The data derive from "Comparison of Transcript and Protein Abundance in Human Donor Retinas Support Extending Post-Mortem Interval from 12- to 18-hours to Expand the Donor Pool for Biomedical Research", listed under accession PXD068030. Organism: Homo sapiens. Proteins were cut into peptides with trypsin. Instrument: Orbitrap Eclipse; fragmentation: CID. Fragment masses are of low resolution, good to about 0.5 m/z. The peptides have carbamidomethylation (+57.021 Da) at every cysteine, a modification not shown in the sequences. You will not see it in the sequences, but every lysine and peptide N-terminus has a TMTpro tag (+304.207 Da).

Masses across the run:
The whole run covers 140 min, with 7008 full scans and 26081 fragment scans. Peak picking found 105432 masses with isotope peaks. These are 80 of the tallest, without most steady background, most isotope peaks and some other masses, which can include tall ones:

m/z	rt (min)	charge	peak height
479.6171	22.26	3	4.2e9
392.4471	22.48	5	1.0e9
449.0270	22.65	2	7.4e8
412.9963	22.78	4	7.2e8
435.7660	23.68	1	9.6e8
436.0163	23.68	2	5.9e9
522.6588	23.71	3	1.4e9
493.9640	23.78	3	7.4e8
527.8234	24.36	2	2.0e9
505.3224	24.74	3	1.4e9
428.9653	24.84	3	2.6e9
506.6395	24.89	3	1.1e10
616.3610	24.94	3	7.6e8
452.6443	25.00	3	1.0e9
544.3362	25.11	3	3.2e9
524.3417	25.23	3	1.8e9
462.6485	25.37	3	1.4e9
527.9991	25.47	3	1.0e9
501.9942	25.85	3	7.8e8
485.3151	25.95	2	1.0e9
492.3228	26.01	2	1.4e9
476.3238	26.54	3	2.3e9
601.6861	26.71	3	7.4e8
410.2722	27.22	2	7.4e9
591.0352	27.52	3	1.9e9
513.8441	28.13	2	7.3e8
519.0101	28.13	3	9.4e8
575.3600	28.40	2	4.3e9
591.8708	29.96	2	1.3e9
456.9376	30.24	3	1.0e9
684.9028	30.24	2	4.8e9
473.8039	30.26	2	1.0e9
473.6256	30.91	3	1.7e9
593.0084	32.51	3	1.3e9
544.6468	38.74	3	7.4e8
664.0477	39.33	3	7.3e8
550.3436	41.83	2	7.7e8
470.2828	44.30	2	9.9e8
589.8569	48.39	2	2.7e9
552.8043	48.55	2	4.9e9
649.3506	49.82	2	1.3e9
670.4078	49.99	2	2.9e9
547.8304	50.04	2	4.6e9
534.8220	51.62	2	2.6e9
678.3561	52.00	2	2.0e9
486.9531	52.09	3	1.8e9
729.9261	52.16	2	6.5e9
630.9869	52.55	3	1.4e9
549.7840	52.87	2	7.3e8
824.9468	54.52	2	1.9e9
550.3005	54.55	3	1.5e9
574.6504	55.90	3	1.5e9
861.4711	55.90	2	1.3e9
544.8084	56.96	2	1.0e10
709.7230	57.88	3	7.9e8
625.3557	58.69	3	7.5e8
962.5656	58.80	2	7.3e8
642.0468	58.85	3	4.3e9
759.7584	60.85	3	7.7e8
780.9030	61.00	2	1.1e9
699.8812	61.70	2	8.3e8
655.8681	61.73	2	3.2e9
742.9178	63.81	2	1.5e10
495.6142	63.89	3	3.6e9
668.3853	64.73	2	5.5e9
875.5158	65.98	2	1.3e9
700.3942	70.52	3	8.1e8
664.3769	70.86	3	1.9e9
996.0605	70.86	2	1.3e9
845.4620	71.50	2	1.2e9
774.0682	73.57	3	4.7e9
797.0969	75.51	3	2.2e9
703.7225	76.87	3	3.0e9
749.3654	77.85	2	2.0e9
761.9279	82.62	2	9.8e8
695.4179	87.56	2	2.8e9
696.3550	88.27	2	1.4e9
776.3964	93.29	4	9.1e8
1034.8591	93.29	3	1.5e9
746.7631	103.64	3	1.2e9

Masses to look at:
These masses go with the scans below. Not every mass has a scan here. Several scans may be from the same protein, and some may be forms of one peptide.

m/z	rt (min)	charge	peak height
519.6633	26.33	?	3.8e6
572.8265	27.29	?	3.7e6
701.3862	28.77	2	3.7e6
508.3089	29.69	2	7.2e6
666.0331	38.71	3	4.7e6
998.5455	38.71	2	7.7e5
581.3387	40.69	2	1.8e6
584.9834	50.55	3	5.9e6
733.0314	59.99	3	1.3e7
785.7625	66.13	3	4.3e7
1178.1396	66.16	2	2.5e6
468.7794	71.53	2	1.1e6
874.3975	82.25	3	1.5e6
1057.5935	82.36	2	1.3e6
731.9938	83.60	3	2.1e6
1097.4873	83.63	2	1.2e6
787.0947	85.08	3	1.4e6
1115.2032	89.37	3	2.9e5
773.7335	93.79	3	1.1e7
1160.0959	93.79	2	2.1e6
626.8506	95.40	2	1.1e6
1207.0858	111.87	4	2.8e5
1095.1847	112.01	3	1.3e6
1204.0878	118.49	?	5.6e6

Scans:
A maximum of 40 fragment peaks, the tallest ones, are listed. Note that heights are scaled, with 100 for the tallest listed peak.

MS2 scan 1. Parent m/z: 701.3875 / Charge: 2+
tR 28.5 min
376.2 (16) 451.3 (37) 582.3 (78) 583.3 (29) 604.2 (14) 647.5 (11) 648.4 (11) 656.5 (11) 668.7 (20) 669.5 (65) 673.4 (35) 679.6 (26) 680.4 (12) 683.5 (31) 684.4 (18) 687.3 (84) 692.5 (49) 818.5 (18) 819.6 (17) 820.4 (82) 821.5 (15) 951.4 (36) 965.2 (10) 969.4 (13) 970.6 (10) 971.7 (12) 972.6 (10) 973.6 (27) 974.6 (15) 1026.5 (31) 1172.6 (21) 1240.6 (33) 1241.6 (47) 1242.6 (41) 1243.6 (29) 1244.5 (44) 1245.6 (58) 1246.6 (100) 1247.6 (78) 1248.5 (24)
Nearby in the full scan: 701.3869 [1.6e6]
Peptide matches: {"AGGNTDMK": "very strong, 99%"}
Protein: Leiomodin-1 (LMOD1, P29536)
Peak labels: b5-H2O 687.3 | b6 820.4 | y2 582.3 | parent-H2O++ 692.5 | y1 451.3 | b7 951.4 | y7 1026.5 | y2 13C 583.3 | b1 376.2 | b6 13C 821.5 | b4 604.2 | y6 969.4

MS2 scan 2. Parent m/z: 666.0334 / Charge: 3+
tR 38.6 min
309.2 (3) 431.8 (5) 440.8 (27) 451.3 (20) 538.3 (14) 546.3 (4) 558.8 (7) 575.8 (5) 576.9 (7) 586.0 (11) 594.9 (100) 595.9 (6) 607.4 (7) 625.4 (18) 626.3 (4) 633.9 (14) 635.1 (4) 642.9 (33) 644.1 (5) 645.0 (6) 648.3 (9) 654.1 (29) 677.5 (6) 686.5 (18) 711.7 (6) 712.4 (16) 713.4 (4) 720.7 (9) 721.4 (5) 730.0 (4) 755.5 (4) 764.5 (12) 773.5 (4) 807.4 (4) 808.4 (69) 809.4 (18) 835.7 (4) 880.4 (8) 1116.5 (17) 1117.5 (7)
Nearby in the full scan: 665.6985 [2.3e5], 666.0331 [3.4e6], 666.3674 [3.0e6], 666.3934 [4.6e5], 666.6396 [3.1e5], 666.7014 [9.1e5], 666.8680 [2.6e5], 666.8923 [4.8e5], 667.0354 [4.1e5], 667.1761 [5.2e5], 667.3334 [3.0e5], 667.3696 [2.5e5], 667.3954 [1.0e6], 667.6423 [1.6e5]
Peptide matches: {"VTSSEPPNPASSSK": "very strong, 99%"}
Protein: UBX domain-containing protein 4 (UBXN4, Q92575)
Peak labels: y9++ 594.9 | b5 808.4 | b10++ 642.9 | y6++ 440.8 | y1 451.3 | y3 625.4 | b11++ 686.5 | b5 13C 809.4 | b8 1116.5 | y4 712.4 | y2 538.3 | b10-H2O++ 633.9 | b13-H2O++ 764.5 | y6 880.4 | b8++ 558.8 | b8 13C 1117.5 | b11-H2O++ 677.5 | b13++ 773.5 | y8++ 546.3 | b12++ 730.0 | y3 13C 626.3 | y4 13C 713.4

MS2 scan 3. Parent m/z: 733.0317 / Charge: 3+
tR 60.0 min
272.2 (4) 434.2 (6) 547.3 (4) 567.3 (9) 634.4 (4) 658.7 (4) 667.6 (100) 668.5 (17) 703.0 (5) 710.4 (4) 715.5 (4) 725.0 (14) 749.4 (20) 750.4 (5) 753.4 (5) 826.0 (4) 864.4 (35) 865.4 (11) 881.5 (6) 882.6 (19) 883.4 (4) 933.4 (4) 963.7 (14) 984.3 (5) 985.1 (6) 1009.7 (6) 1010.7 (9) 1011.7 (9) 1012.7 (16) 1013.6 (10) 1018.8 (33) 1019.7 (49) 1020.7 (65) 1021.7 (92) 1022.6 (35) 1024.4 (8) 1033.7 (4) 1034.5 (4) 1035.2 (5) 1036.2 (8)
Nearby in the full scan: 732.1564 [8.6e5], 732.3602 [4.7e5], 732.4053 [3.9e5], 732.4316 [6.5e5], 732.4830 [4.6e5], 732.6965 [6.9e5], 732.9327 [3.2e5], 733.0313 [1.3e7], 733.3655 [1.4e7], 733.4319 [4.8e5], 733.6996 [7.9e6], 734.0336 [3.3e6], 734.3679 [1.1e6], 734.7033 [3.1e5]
Peptide matches: {"ELSDDCFQQWGVRPR": "very strong, 99%"}
Protein: Lysosomal Pro-X carboxypeptidase (PRCP, P42785)
Peak labels: y10++ 667.6 | b5 864.4 | b4 749.4 | y14++ 882.6 | b13++ 963.7 | y11++ 725.0 | b5 13C 865.4 | b14++ 1011.7 | y5-NH3 567.3 | b6 1024.4 | b1 434.2 | y7-NH3 881.5 | b4 13C 750.4 | y6-NH3 753.4 | b2 547.3 | b3 634.4 | y13++ 826.0 | y2 272.2

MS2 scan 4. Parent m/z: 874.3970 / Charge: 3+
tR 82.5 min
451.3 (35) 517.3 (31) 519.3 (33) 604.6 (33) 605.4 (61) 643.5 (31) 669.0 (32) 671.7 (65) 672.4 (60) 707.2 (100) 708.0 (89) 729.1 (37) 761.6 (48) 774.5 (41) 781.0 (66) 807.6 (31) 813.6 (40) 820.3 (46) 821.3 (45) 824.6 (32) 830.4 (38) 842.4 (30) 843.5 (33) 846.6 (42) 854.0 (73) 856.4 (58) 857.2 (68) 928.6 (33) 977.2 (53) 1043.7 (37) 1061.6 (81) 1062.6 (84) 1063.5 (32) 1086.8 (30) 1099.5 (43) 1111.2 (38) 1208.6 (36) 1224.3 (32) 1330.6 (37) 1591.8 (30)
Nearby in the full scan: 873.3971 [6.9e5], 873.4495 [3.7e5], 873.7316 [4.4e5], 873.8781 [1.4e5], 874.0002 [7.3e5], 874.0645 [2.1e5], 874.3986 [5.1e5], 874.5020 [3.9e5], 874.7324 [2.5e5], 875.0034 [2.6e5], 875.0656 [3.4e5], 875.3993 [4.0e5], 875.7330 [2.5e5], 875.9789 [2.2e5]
Peptide matches: {"M[Oxidation]CINMEWGAFGDDGSLNDIR": "weak, 55%", "MCINM[Oxidation]EWGAFGDDGSLNDIR": "very weak, 35%"}
Protein: Hexokinase-2 (HK2, P52789)
Peak labels (top candidate): y10 1061.6 | b10++ 781.0 | b6 1099.5 | y7 774.5 | y11 1208.6 | b19++ 1224.3 | y13++ 669.0 | y4 517.3

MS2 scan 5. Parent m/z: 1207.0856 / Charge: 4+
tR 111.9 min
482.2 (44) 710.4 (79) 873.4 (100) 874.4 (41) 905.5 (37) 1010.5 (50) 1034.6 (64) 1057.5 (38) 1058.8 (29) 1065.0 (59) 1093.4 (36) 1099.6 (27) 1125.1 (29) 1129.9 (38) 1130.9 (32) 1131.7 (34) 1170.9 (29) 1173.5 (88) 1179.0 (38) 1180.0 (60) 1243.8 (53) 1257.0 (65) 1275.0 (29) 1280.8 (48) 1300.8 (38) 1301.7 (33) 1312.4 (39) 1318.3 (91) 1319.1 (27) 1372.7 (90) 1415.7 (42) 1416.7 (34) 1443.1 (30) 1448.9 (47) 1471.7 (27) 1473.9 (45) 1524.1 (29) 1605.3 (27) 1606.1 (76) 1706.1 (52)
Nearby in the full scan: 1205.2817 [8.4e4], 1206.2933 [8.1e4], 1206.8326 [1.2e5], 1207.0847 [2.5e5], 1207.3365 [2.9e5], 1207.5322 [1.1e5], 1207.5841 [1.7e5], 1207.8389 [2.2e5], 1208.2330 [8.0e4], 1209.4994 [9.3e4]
Peptide matches: {"VSDTVVEPYNATLSVHQLVENTDETYSIDNEALYDICFR selected as M+1": "strong, 85%"}
Protein: Tubulin beta-2A chain (TUBB2A, Q13885)
Peak labels: y6 873.4 | y5 710.4 | b7 1034.6 | b20++ 1243.8 | y3 482.2 | y11 1415.7 | y6 13C 874.4 | b19++ 1179.0 | b21++ 1300.8 | b18++ 1129.9 | y8 1057.5 | b6 905.5 | y11 13C 1416.7 | b8 1131.7 | b25++ 1524.1 | b26++ 1605.3

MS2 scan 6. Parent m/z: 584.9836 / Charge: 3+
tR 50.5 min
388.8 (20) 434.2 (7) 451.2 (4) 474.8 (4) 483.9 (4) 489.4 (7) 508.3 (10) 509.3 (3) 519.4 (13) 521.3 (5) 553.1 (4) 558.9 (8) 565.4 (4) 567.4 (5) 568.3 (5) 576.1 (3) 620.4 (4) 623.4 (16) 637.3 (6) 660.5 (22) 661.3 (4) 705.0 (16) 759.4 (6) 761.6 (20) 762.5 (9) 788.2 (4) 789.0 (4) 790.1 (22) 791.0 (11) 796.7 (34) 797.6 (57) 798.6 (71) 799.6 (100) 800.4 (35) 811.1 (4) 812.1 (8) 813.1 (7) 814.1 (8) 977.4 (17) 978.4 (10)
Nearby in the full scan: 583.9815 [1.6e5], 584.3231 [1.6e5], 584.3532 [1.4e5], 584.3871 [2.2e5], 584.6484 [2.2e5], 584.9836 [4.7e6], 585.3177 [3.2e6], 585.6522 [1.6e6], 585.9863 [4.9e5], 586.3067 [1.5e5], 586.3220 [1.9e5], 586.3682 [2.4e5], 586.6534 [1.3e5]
Peptide matches: {"ESVRPGWEYIGR": "very strong, 99%"}
Protein: Protein-cysteine N-palmitoyltransferase HHAT-like protein (HHATL, Q9HCP6)
Peak labels: b11++ 790.1 | y11++ 660.5 | b4++ 388.8 | b10++ 761.6 | y8 977.4 | b8++ 623.4 | b9++ 705.0 | y4 508.3 | y8 13C 978.4 | y8++ 489.4 | b1 434.2 | b4-NH3 759.4 | y5 637.3 | b2 521.3 | y9++ 567.4 | b3 620.4 | y4 13C 509.3

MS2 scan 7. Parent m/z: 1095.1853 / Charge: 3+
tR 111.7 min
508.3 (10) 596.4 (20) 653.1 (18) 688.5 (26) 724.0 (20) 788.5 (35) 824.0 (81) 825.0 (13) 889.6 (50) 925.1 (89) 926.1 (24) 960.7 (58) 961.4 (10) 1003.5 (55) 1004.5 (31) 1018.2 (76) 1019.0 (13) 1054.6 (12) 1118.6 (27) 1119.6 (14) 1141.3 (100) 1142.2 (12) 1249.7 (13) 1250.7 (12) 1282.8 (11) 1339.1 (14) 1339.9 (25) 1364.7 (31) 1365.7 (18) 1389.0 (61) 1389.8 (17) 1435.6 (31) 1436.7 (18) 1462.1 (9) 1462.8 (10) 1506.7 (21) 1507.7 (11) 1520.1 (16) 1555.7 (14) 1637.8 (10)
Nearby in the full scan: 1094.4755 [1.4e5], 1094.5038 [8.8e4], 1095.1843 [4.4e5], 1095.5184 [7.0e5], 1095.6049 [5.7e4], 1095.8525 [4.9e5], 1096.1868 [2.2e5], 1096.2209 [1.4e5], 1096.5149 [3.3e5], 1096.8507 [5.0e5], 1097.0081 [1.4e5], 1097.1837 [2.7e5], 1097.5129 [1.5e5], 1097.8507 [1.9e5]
Peptide matches: {"EDGFTAEHLAAEAMAADMDPWLVFDAR": "very strong, 99%"}
Protein: UPF0696 protein C11orf68 (C11orf68, Q9H3H3)
Peak labels: b19++ 1141.3 | b15++ 925.1 | b13++ 824.0 | b17++ 1018.2 | b23++ 1389.0 | b16++ 960.7 | y8 1003.5 | b14++ 889.6 | b12++ 788.5 | y11 1364.7 | y8 13C 1004.5 | y12 1435.6 | y9 1118.6 | b10++ 688.5 | y24++ 1339.9 | y13 1506.7 | b11++ 724.0 | b8++ 596.4 | b9++ 653.1 | y11 13C 1365.7 | y12 13C 1436.7 | b25++ 1520.1 | b22++ 1339.1 | b26++ 1555.7 | y9 13C 1119.6 | y10 1249.7 | b7 1054.6 | y10 13C 1250.7 | b21++ 1282.8 | y13 13C 1507.7 | y14 1637.8 | y4 508.3 | b24++ 1462.1

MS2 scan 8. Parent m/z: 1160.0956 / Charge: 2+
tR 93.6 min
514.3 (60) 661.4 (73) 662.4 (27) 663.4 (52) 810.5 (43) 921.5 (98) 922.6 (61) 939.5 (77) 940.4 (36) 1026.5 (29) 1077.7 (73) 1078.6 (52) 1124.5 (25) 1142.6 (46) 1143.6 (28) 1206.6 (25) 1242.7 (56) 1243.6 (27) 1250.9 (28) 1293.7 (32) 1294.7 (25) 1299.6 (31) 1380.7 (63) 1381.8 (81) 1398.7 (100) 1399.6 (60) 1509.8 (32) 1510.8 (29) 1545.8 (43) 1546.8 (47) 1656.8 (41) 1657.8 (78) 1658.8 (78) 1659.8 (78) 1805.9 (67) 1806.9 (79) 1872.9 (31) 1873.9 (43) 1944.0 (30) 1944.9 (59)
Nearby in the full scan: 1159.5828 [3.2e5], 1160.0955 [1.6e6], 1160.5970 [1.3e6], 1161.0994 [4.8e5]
Peptide matches: {"AASEFESSEGVFLFPELR": "very strong, 99%"}
Protein: Calsyntenin-1 (CLSTN1, O94985)
Peak labels: b11 1398.7 | y7 921.5 | b14 13C 1806.9 | b6 939.5 | y5 661.4 | y9 1077.7 | b14 1805.9 | y12 1380.7 | y7 13C 922.6 | y4 514.3 | b11 13C 1399.6 | b9 1242.7 | y9 13C 1078.6 | b4 663.4 | b12 13C 1546.8 | b12 1545.8 | y16 13C 1873.9 | b5 810.5 | y14 1656.8 | b6 13C 940.4 | y13 1509.8 | y11 1293.7 | b10 1299.6 | y16 1872.9 | y17 1944.0 | y13 13C 1510.8 | b7 1026.5 | y5 13C 662.4 | b9 13C 1243.6 | y11 13C 1294.7 | y10 1206.6

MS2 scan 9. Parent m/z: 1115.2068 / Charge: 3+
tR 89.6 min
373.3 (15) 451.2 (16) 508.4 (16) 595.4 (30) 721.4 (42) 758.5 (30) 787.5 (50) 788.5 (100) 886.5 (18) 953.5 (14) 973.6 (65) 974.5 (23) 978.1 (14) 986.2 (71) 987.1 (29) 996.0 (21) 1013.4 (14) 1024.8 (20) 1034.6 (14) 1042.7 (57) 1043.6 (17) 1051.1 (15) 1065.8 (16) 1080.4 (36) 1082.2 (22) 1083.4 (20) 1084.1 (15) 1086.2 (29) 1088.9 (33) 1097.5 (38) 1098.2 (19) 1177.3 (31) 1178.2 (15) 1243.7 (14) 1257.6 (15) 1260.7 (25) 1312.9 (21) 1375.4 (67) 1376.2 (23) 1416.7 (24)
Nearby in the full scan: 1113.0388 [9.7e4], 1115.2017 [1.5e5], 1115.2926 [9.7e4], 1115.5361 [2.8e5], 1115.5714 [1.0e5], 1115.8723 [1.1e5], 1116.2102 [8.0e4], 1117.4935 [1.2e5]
Peptide matches: {"EGETPGNFM[Oxidation]EDEQWLSSISQYSGK": "strong, 90%"}
Protein: Testican-2 (SPOCK2, Q92563)
Peak labels: b14++ 986.2 | b21++ 1375.4 | y6 973.6 | b15++ 1042.7 | b4 721.4 | y4 758.5 | y3 595.4 | b16++ 1086.2 | y9 1260.7 | y6 13C 974.5 | y5 886.5 | y2 508.4 | y1 451.2 | y9-NH3 1243.7

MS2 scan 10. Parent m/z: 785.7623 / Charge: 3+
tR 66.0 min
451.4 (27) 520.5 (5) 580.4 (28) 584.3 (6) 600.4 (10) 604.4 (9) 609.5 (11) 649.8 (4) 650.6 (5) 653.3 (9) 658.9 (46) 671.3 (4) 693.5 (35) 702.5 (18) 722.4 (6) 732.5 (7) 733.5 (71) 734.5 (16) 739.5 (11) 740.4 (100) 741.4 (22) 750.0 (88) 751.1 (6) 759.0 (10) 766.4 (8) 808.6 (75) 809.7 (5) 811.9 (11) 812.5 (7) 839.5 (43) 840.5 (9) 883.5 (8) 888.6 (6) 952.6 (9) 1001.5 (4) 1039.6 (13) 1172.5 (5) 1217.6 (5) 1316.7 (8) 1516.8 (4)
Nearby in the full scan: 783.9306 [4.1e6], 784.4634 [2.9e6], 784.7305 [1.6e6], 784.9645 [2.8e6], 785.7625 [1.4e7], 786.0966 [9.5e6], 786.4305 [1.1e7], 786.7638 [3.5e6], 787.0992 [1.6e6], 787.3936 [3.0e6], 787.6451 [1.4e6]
Peptide matches: {"SVLEPGNSEVSLVCEK": "very strong, 99%"}
Protein: RNA-binding protein RO60 (RO60, P10155)
Peak labels: y3 740.4 | b12-H2O++ 750.0 | b13++ 808.6 | b4 733.5 | b10++ 658.9 | y4 839.5 | b11-H2O++ 693.5 | y2 580.4 | y1 451.4 | y3 13C 741.4 | b11++ 702.5 | b4 13C 734.5 | y6 1039.6 | b9++ 609.5 | y12++ 811.9 | b12++ 759.0 | b9-H2O++ 600.4 | y4 13C 840.5 | y5 952.6 | b3 604.4 | b10 1316.7 | y3-H2O 722.4 | b14++ 888.6 | b9 1217.6 | y6++ 520.5 | b7 1001.5 | b12 1516.8

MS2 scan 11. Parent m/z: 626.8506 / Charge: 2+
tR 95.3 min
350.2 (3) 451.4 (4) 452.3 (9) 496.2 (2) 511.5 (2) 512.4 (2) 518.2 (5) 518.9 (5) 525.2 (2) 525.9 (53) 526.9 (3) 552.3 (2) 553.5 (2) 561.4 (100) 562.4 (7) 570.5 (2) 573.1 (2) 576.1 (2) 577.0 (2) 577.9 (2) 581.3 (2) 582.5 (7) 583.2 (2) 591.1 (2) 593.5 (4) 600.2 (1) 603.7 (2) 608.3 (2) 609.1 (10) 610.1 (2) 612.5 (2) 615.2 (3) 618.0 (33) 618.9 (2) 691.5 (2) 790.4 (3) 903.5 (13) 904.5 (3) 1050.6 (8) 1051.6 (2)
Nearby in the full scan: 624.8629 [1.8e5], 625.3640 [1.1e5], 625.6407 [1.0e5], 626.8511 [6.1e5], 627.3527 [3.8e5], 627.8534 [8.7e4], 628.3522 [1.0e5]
Peptide matches: {"QEPMLFAL": "moderate, 65%"}
Protein: RNA-binding protein RO60 (RO60, P10155), if the peptide is right
Peak labels: parent-H2O++ 618.0 | b5 903.5 | b6 1050.6 | y3 350.2 | b5 13C 904.5 | b4 790.4 | b6 13C 1051.6

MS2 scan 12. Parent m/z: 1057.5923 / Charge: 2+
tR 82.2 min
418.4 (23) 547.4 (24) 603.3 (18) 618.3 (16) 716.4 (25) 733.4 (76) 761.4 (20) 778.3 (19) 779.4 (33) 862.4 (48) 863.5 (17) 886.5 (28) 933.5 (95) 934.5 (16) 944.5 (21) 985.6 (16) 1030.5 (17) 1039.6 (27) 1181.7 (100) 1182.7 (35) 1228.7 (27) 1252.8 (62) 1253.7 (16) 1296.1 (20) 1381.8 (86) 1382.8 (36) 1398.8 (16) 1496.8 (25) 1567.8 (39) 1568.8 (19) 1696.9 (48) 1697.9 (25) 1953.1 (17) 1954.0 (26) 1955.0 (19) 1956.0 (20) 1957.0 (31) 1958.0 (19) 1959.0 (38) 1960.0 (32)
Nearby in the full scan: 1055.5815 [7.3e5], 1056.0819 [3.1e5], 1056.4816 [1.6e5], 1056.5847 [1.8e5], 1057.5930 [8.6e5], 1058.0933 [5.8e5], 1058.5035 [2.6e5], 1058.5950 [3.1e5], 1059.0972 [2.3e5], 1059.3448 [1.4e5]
Peptide matches: {"IEADEAPVVAVLGSGGGLR": "very strong, 99%"}
Protein: Cytosolic phospholipase A2 gamma (PLA2G4C, Q9UP65)
Peak labels: y13 1181.7 | b6 933.5 | y15 1381.8 | b4 733.4 | y14 1252.8 | b5 862.4 | y18 1696.9 | y17 1567.8 | y15 13C 1382.8 | y13 13C 1182.7 | y10 886.5 | b9 1228.7 | y16 1496.8 | y18 13C 1697.9 | y8 716.4 | b2 547.4 | b1 418.4 | y17 13C 1568.8 | y7 603.3 | b7 1030.5 | b5 13C 863.5 | b6 13C 934.5 | y11 985.6 | b3 618.3 | y14 13C 1253.7 | b11 1398.8

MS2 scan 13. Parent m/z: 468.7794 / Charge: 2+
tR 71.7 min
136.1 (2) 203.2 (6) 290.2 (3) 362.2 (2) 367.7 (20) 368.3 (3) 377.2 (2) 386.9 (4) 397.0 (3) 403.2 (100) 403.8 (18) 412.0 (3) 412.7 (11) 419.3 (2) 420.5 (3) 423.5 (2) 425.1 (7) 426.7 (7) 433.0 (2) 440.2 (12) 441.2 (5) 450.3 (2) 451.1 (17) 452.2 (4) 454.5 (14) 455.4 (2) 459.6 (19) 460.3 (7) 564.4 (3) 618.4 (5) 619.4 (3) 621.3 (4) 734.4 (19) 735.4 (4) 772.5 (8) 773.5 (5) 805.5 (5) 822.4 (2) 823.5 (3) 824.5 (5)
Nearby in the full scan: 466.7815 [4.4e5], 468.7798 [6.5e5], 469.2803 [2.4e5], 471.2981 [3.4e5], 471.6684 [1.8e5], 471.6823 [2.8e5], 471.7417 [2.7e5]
Peptide matches: {"GGMALAL": "strong, 90%"}
Protein: RNA-binding protein RO60 (RO60, P10155)
Peak labels: b5 734.4 | parent-H2O++ 459.6 | y2 203.2 | b6 805.5 | b5 13C 735.4 | b4 621.3 | b2 419.3 | b1 362.2

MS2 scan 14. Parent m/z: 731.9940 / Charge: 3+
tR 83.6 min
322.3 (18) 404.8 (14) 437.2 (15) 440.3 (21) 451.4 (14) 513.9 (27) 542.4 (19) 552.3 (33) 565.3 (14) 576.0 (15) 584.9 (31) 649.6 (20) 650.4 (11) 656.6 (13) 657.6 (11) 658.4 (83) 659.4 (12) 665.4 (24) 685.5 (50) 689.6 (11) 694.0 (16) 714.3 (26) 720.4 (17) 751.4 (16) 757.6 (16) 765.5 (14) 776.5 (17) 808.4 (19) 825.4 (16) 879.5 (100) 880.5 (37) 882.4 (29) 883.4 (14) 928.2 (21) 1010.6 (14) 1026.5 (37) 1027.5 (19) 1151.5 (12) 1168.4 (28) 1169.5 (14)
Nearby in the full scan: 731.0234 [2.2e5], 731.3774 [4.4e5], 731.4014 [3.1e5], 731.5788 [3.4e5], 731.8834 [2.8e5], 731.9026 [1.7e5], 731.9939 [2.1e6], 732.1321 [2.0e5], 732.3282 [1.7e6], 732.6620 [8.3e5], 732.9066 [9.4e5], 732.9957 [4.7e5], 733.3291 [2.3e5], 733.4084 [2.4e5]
Peptide matches: {"MEWGAFGDNGCLDDFR": "very strong, 99%"}
Protein: Hexokinase-2 (HK2, P52789)
Peak labels: b5 or b13++ 879.5 | y11++ 658.4 | b10++ 685.5 | b6 1026.5 | y4 552.3 | y10++ 584.9 | y7 882.4 | y10 1168.4 | y5 665.4 | b14-H2O++ 928.2 | b4 808.4 | b6 13C 1027.5 | y2 322.3 | b3 751.4 | y12++ 694.0 | y6 825.4 | y3 437.2 | b2 565.3 | b11++ 765.5 | y10 13C 1169.5 | b15++ 1010.6 | y7 13C 883.4 | y10-NH3 1151.5

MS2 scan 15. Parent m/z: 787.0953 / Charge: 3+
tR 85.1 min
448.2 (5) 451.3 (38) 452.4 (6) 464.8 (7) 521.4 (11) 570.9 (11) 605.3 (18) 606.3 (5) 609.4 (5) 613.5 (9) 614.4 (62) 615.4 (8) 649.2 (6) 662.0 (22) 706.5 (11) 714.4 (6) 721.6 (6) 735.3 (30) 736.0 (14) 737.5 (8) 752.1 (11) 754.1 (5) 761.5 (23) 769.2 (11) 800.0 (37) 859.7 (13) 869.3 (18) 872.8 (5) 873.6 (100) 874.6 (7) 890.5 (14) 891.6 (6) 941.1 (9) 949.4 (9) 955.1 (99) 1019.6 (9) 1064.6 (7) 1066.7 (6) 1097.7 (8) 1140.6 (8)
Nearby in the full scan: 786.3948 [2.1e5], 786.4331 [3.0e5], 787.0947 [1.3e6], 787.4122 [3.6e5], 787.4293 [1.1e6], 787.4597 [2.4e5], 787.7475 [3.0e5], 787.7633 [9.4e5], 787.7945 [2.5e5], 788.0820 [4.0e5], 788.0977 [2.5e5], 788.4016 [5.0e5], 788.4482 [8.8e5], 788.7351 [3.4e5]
Peptide matches: {"HEEIDLVSLEEFYK": "very strong, 99%"}
Protein: THO complex subunit 5 (THOC5, Q13769)
Peak labels: b12++ 873.6 | b13++ 955.1 | y2 614.4 | y1 451.3 | b11++ 800.0 | b10++ 735.3 | y3 761.5 | b9-H2O++ 662.0 | b8-H2O++ 605.3 | y4 890.5 | b7++ 570.9 | b6++ 521.4 | y5 1019.6 | y2 13C 615.4 | b7 1140.6 | b5++ 464.8 | y1 13C 452.4 | y4 13C 891.6

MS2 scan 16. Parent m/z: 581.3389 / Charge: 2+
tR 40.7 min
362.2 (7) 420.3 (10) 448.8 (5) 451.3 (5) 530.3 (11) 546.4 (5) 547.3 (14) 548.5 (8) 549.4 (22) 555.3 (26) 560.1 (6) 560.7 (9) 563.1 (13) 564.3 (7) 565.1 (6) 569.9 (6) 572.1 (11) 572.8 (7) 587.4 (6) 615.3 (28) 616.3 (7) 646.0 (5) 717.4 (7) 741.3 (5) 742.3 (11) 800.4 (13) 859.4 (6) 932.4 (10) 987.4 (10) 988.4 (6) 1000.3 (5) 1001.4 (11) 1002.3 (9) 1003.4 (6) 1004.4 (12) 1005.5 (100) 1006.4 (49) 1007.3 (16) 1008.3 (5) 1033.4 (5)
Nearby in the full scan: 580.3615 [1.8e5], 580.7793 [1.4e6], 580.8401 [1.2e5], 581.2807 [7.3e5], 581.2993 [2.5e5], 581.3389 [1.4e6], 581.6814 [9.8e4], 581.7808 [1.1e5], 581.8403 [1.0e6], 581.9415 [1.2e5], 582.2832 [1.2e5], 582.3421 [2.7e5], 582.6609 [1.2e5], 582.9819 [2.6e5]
Peptide matches: {"GPGVPFQR": "very strong, 99%"}
Protein: Galectin-7 (LGALS7, P47929)
Peak labels: b4 615.3 | y4 547.3 | y7 800.4 | y4-NH3 530.3 | b7 987.4 | b1 362.2 | b4 13C 616.3 | a4 587.4 | b6 859.4 | b7 13C 988.4

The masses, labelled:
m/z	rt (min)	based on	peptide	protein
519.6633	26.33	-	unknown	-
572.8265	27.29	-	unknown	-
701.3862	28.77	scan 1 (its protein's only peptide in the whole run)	AGGNTDMK	LMOD1 (rests on one peptide)
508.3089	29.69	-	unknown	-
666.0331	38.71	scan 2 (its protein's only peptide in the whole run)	VTSSEPPNPASSSK	UBXN4 (rests on one peptide)
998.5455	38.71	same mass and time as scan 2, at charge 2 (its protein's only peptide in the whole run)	VTSSEPPNPASSSK	UBXN4 (rests on one peptide)
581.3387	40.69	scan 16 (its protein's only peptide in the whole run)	GPGVPFQR	LGALS7 (rests on one peptide)
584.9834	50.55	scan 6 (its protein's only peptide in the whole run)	ESVRPGWEYIGR	HHATL (rests on one peptide)
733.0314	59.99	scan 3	ELSDDCFQQWGVRPR	PRCP
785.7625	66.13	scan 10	SVLEPGNSEVSLVCEK	RO60
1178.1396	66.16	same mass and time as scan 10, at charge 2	SVLEPGNSEVSLVCEK	RO60
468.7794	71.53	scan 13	GGMALAL	RO60
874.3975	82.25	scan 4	M[Oxidation]CINMEWGAFGDDGSLNDIR (site uncertain)	HK2
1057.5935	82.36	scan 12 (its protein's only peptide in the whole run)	IEADEAPVVAVLGSGGGLR	PLA2G4C (rests on one peptide)
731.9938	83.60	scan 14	MEWGAFGDNGCLDDFR	HK2
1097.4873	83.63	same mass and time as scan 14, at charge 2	MEWGAFGDNGCLDDFR	HK2
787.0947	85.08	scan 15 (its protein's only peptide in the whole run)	HEEIDLVSLEEFYK	THOC5 (rests on one peptide)
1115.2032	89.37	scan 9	EGETPGNFM[Oxidation]EDEQWLSSISQYSGK	SPOCK2
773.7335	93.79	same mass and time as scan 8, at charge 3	AASEFESSEGVFLFPELR	CLSTN1
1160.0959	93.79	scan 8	AASEFESSEGVFLFPELR	CLSTN1
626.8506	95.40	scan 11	QEPMLFAL (uncertain)	RO60, if the peptide is right
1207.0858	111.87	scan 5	VSDTVVEPYNATLSVHQLVENTDETYSIDNEALYDICFR selected as M+1	TUBB2A
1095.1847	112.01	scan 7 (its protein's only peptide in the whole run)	EDGFTAEHLAAEAMAADMDPWLVFDAR	C11orf68 (rests on one peptide)
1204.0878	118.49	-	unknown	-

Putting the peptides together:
- Scans 4 and 14: 2 peptides of Hexokinase-2 (HK2, P52789). These scans cover residues 255-274 and 707-722 of its 917 residues.
- Scans 10 and 13: 2 peptides of RNA-binding protein RO60 (RO60, P10155). These scans cover residues 160-166 and 292-307 of its 538 residues. Scan 11 may belong here too.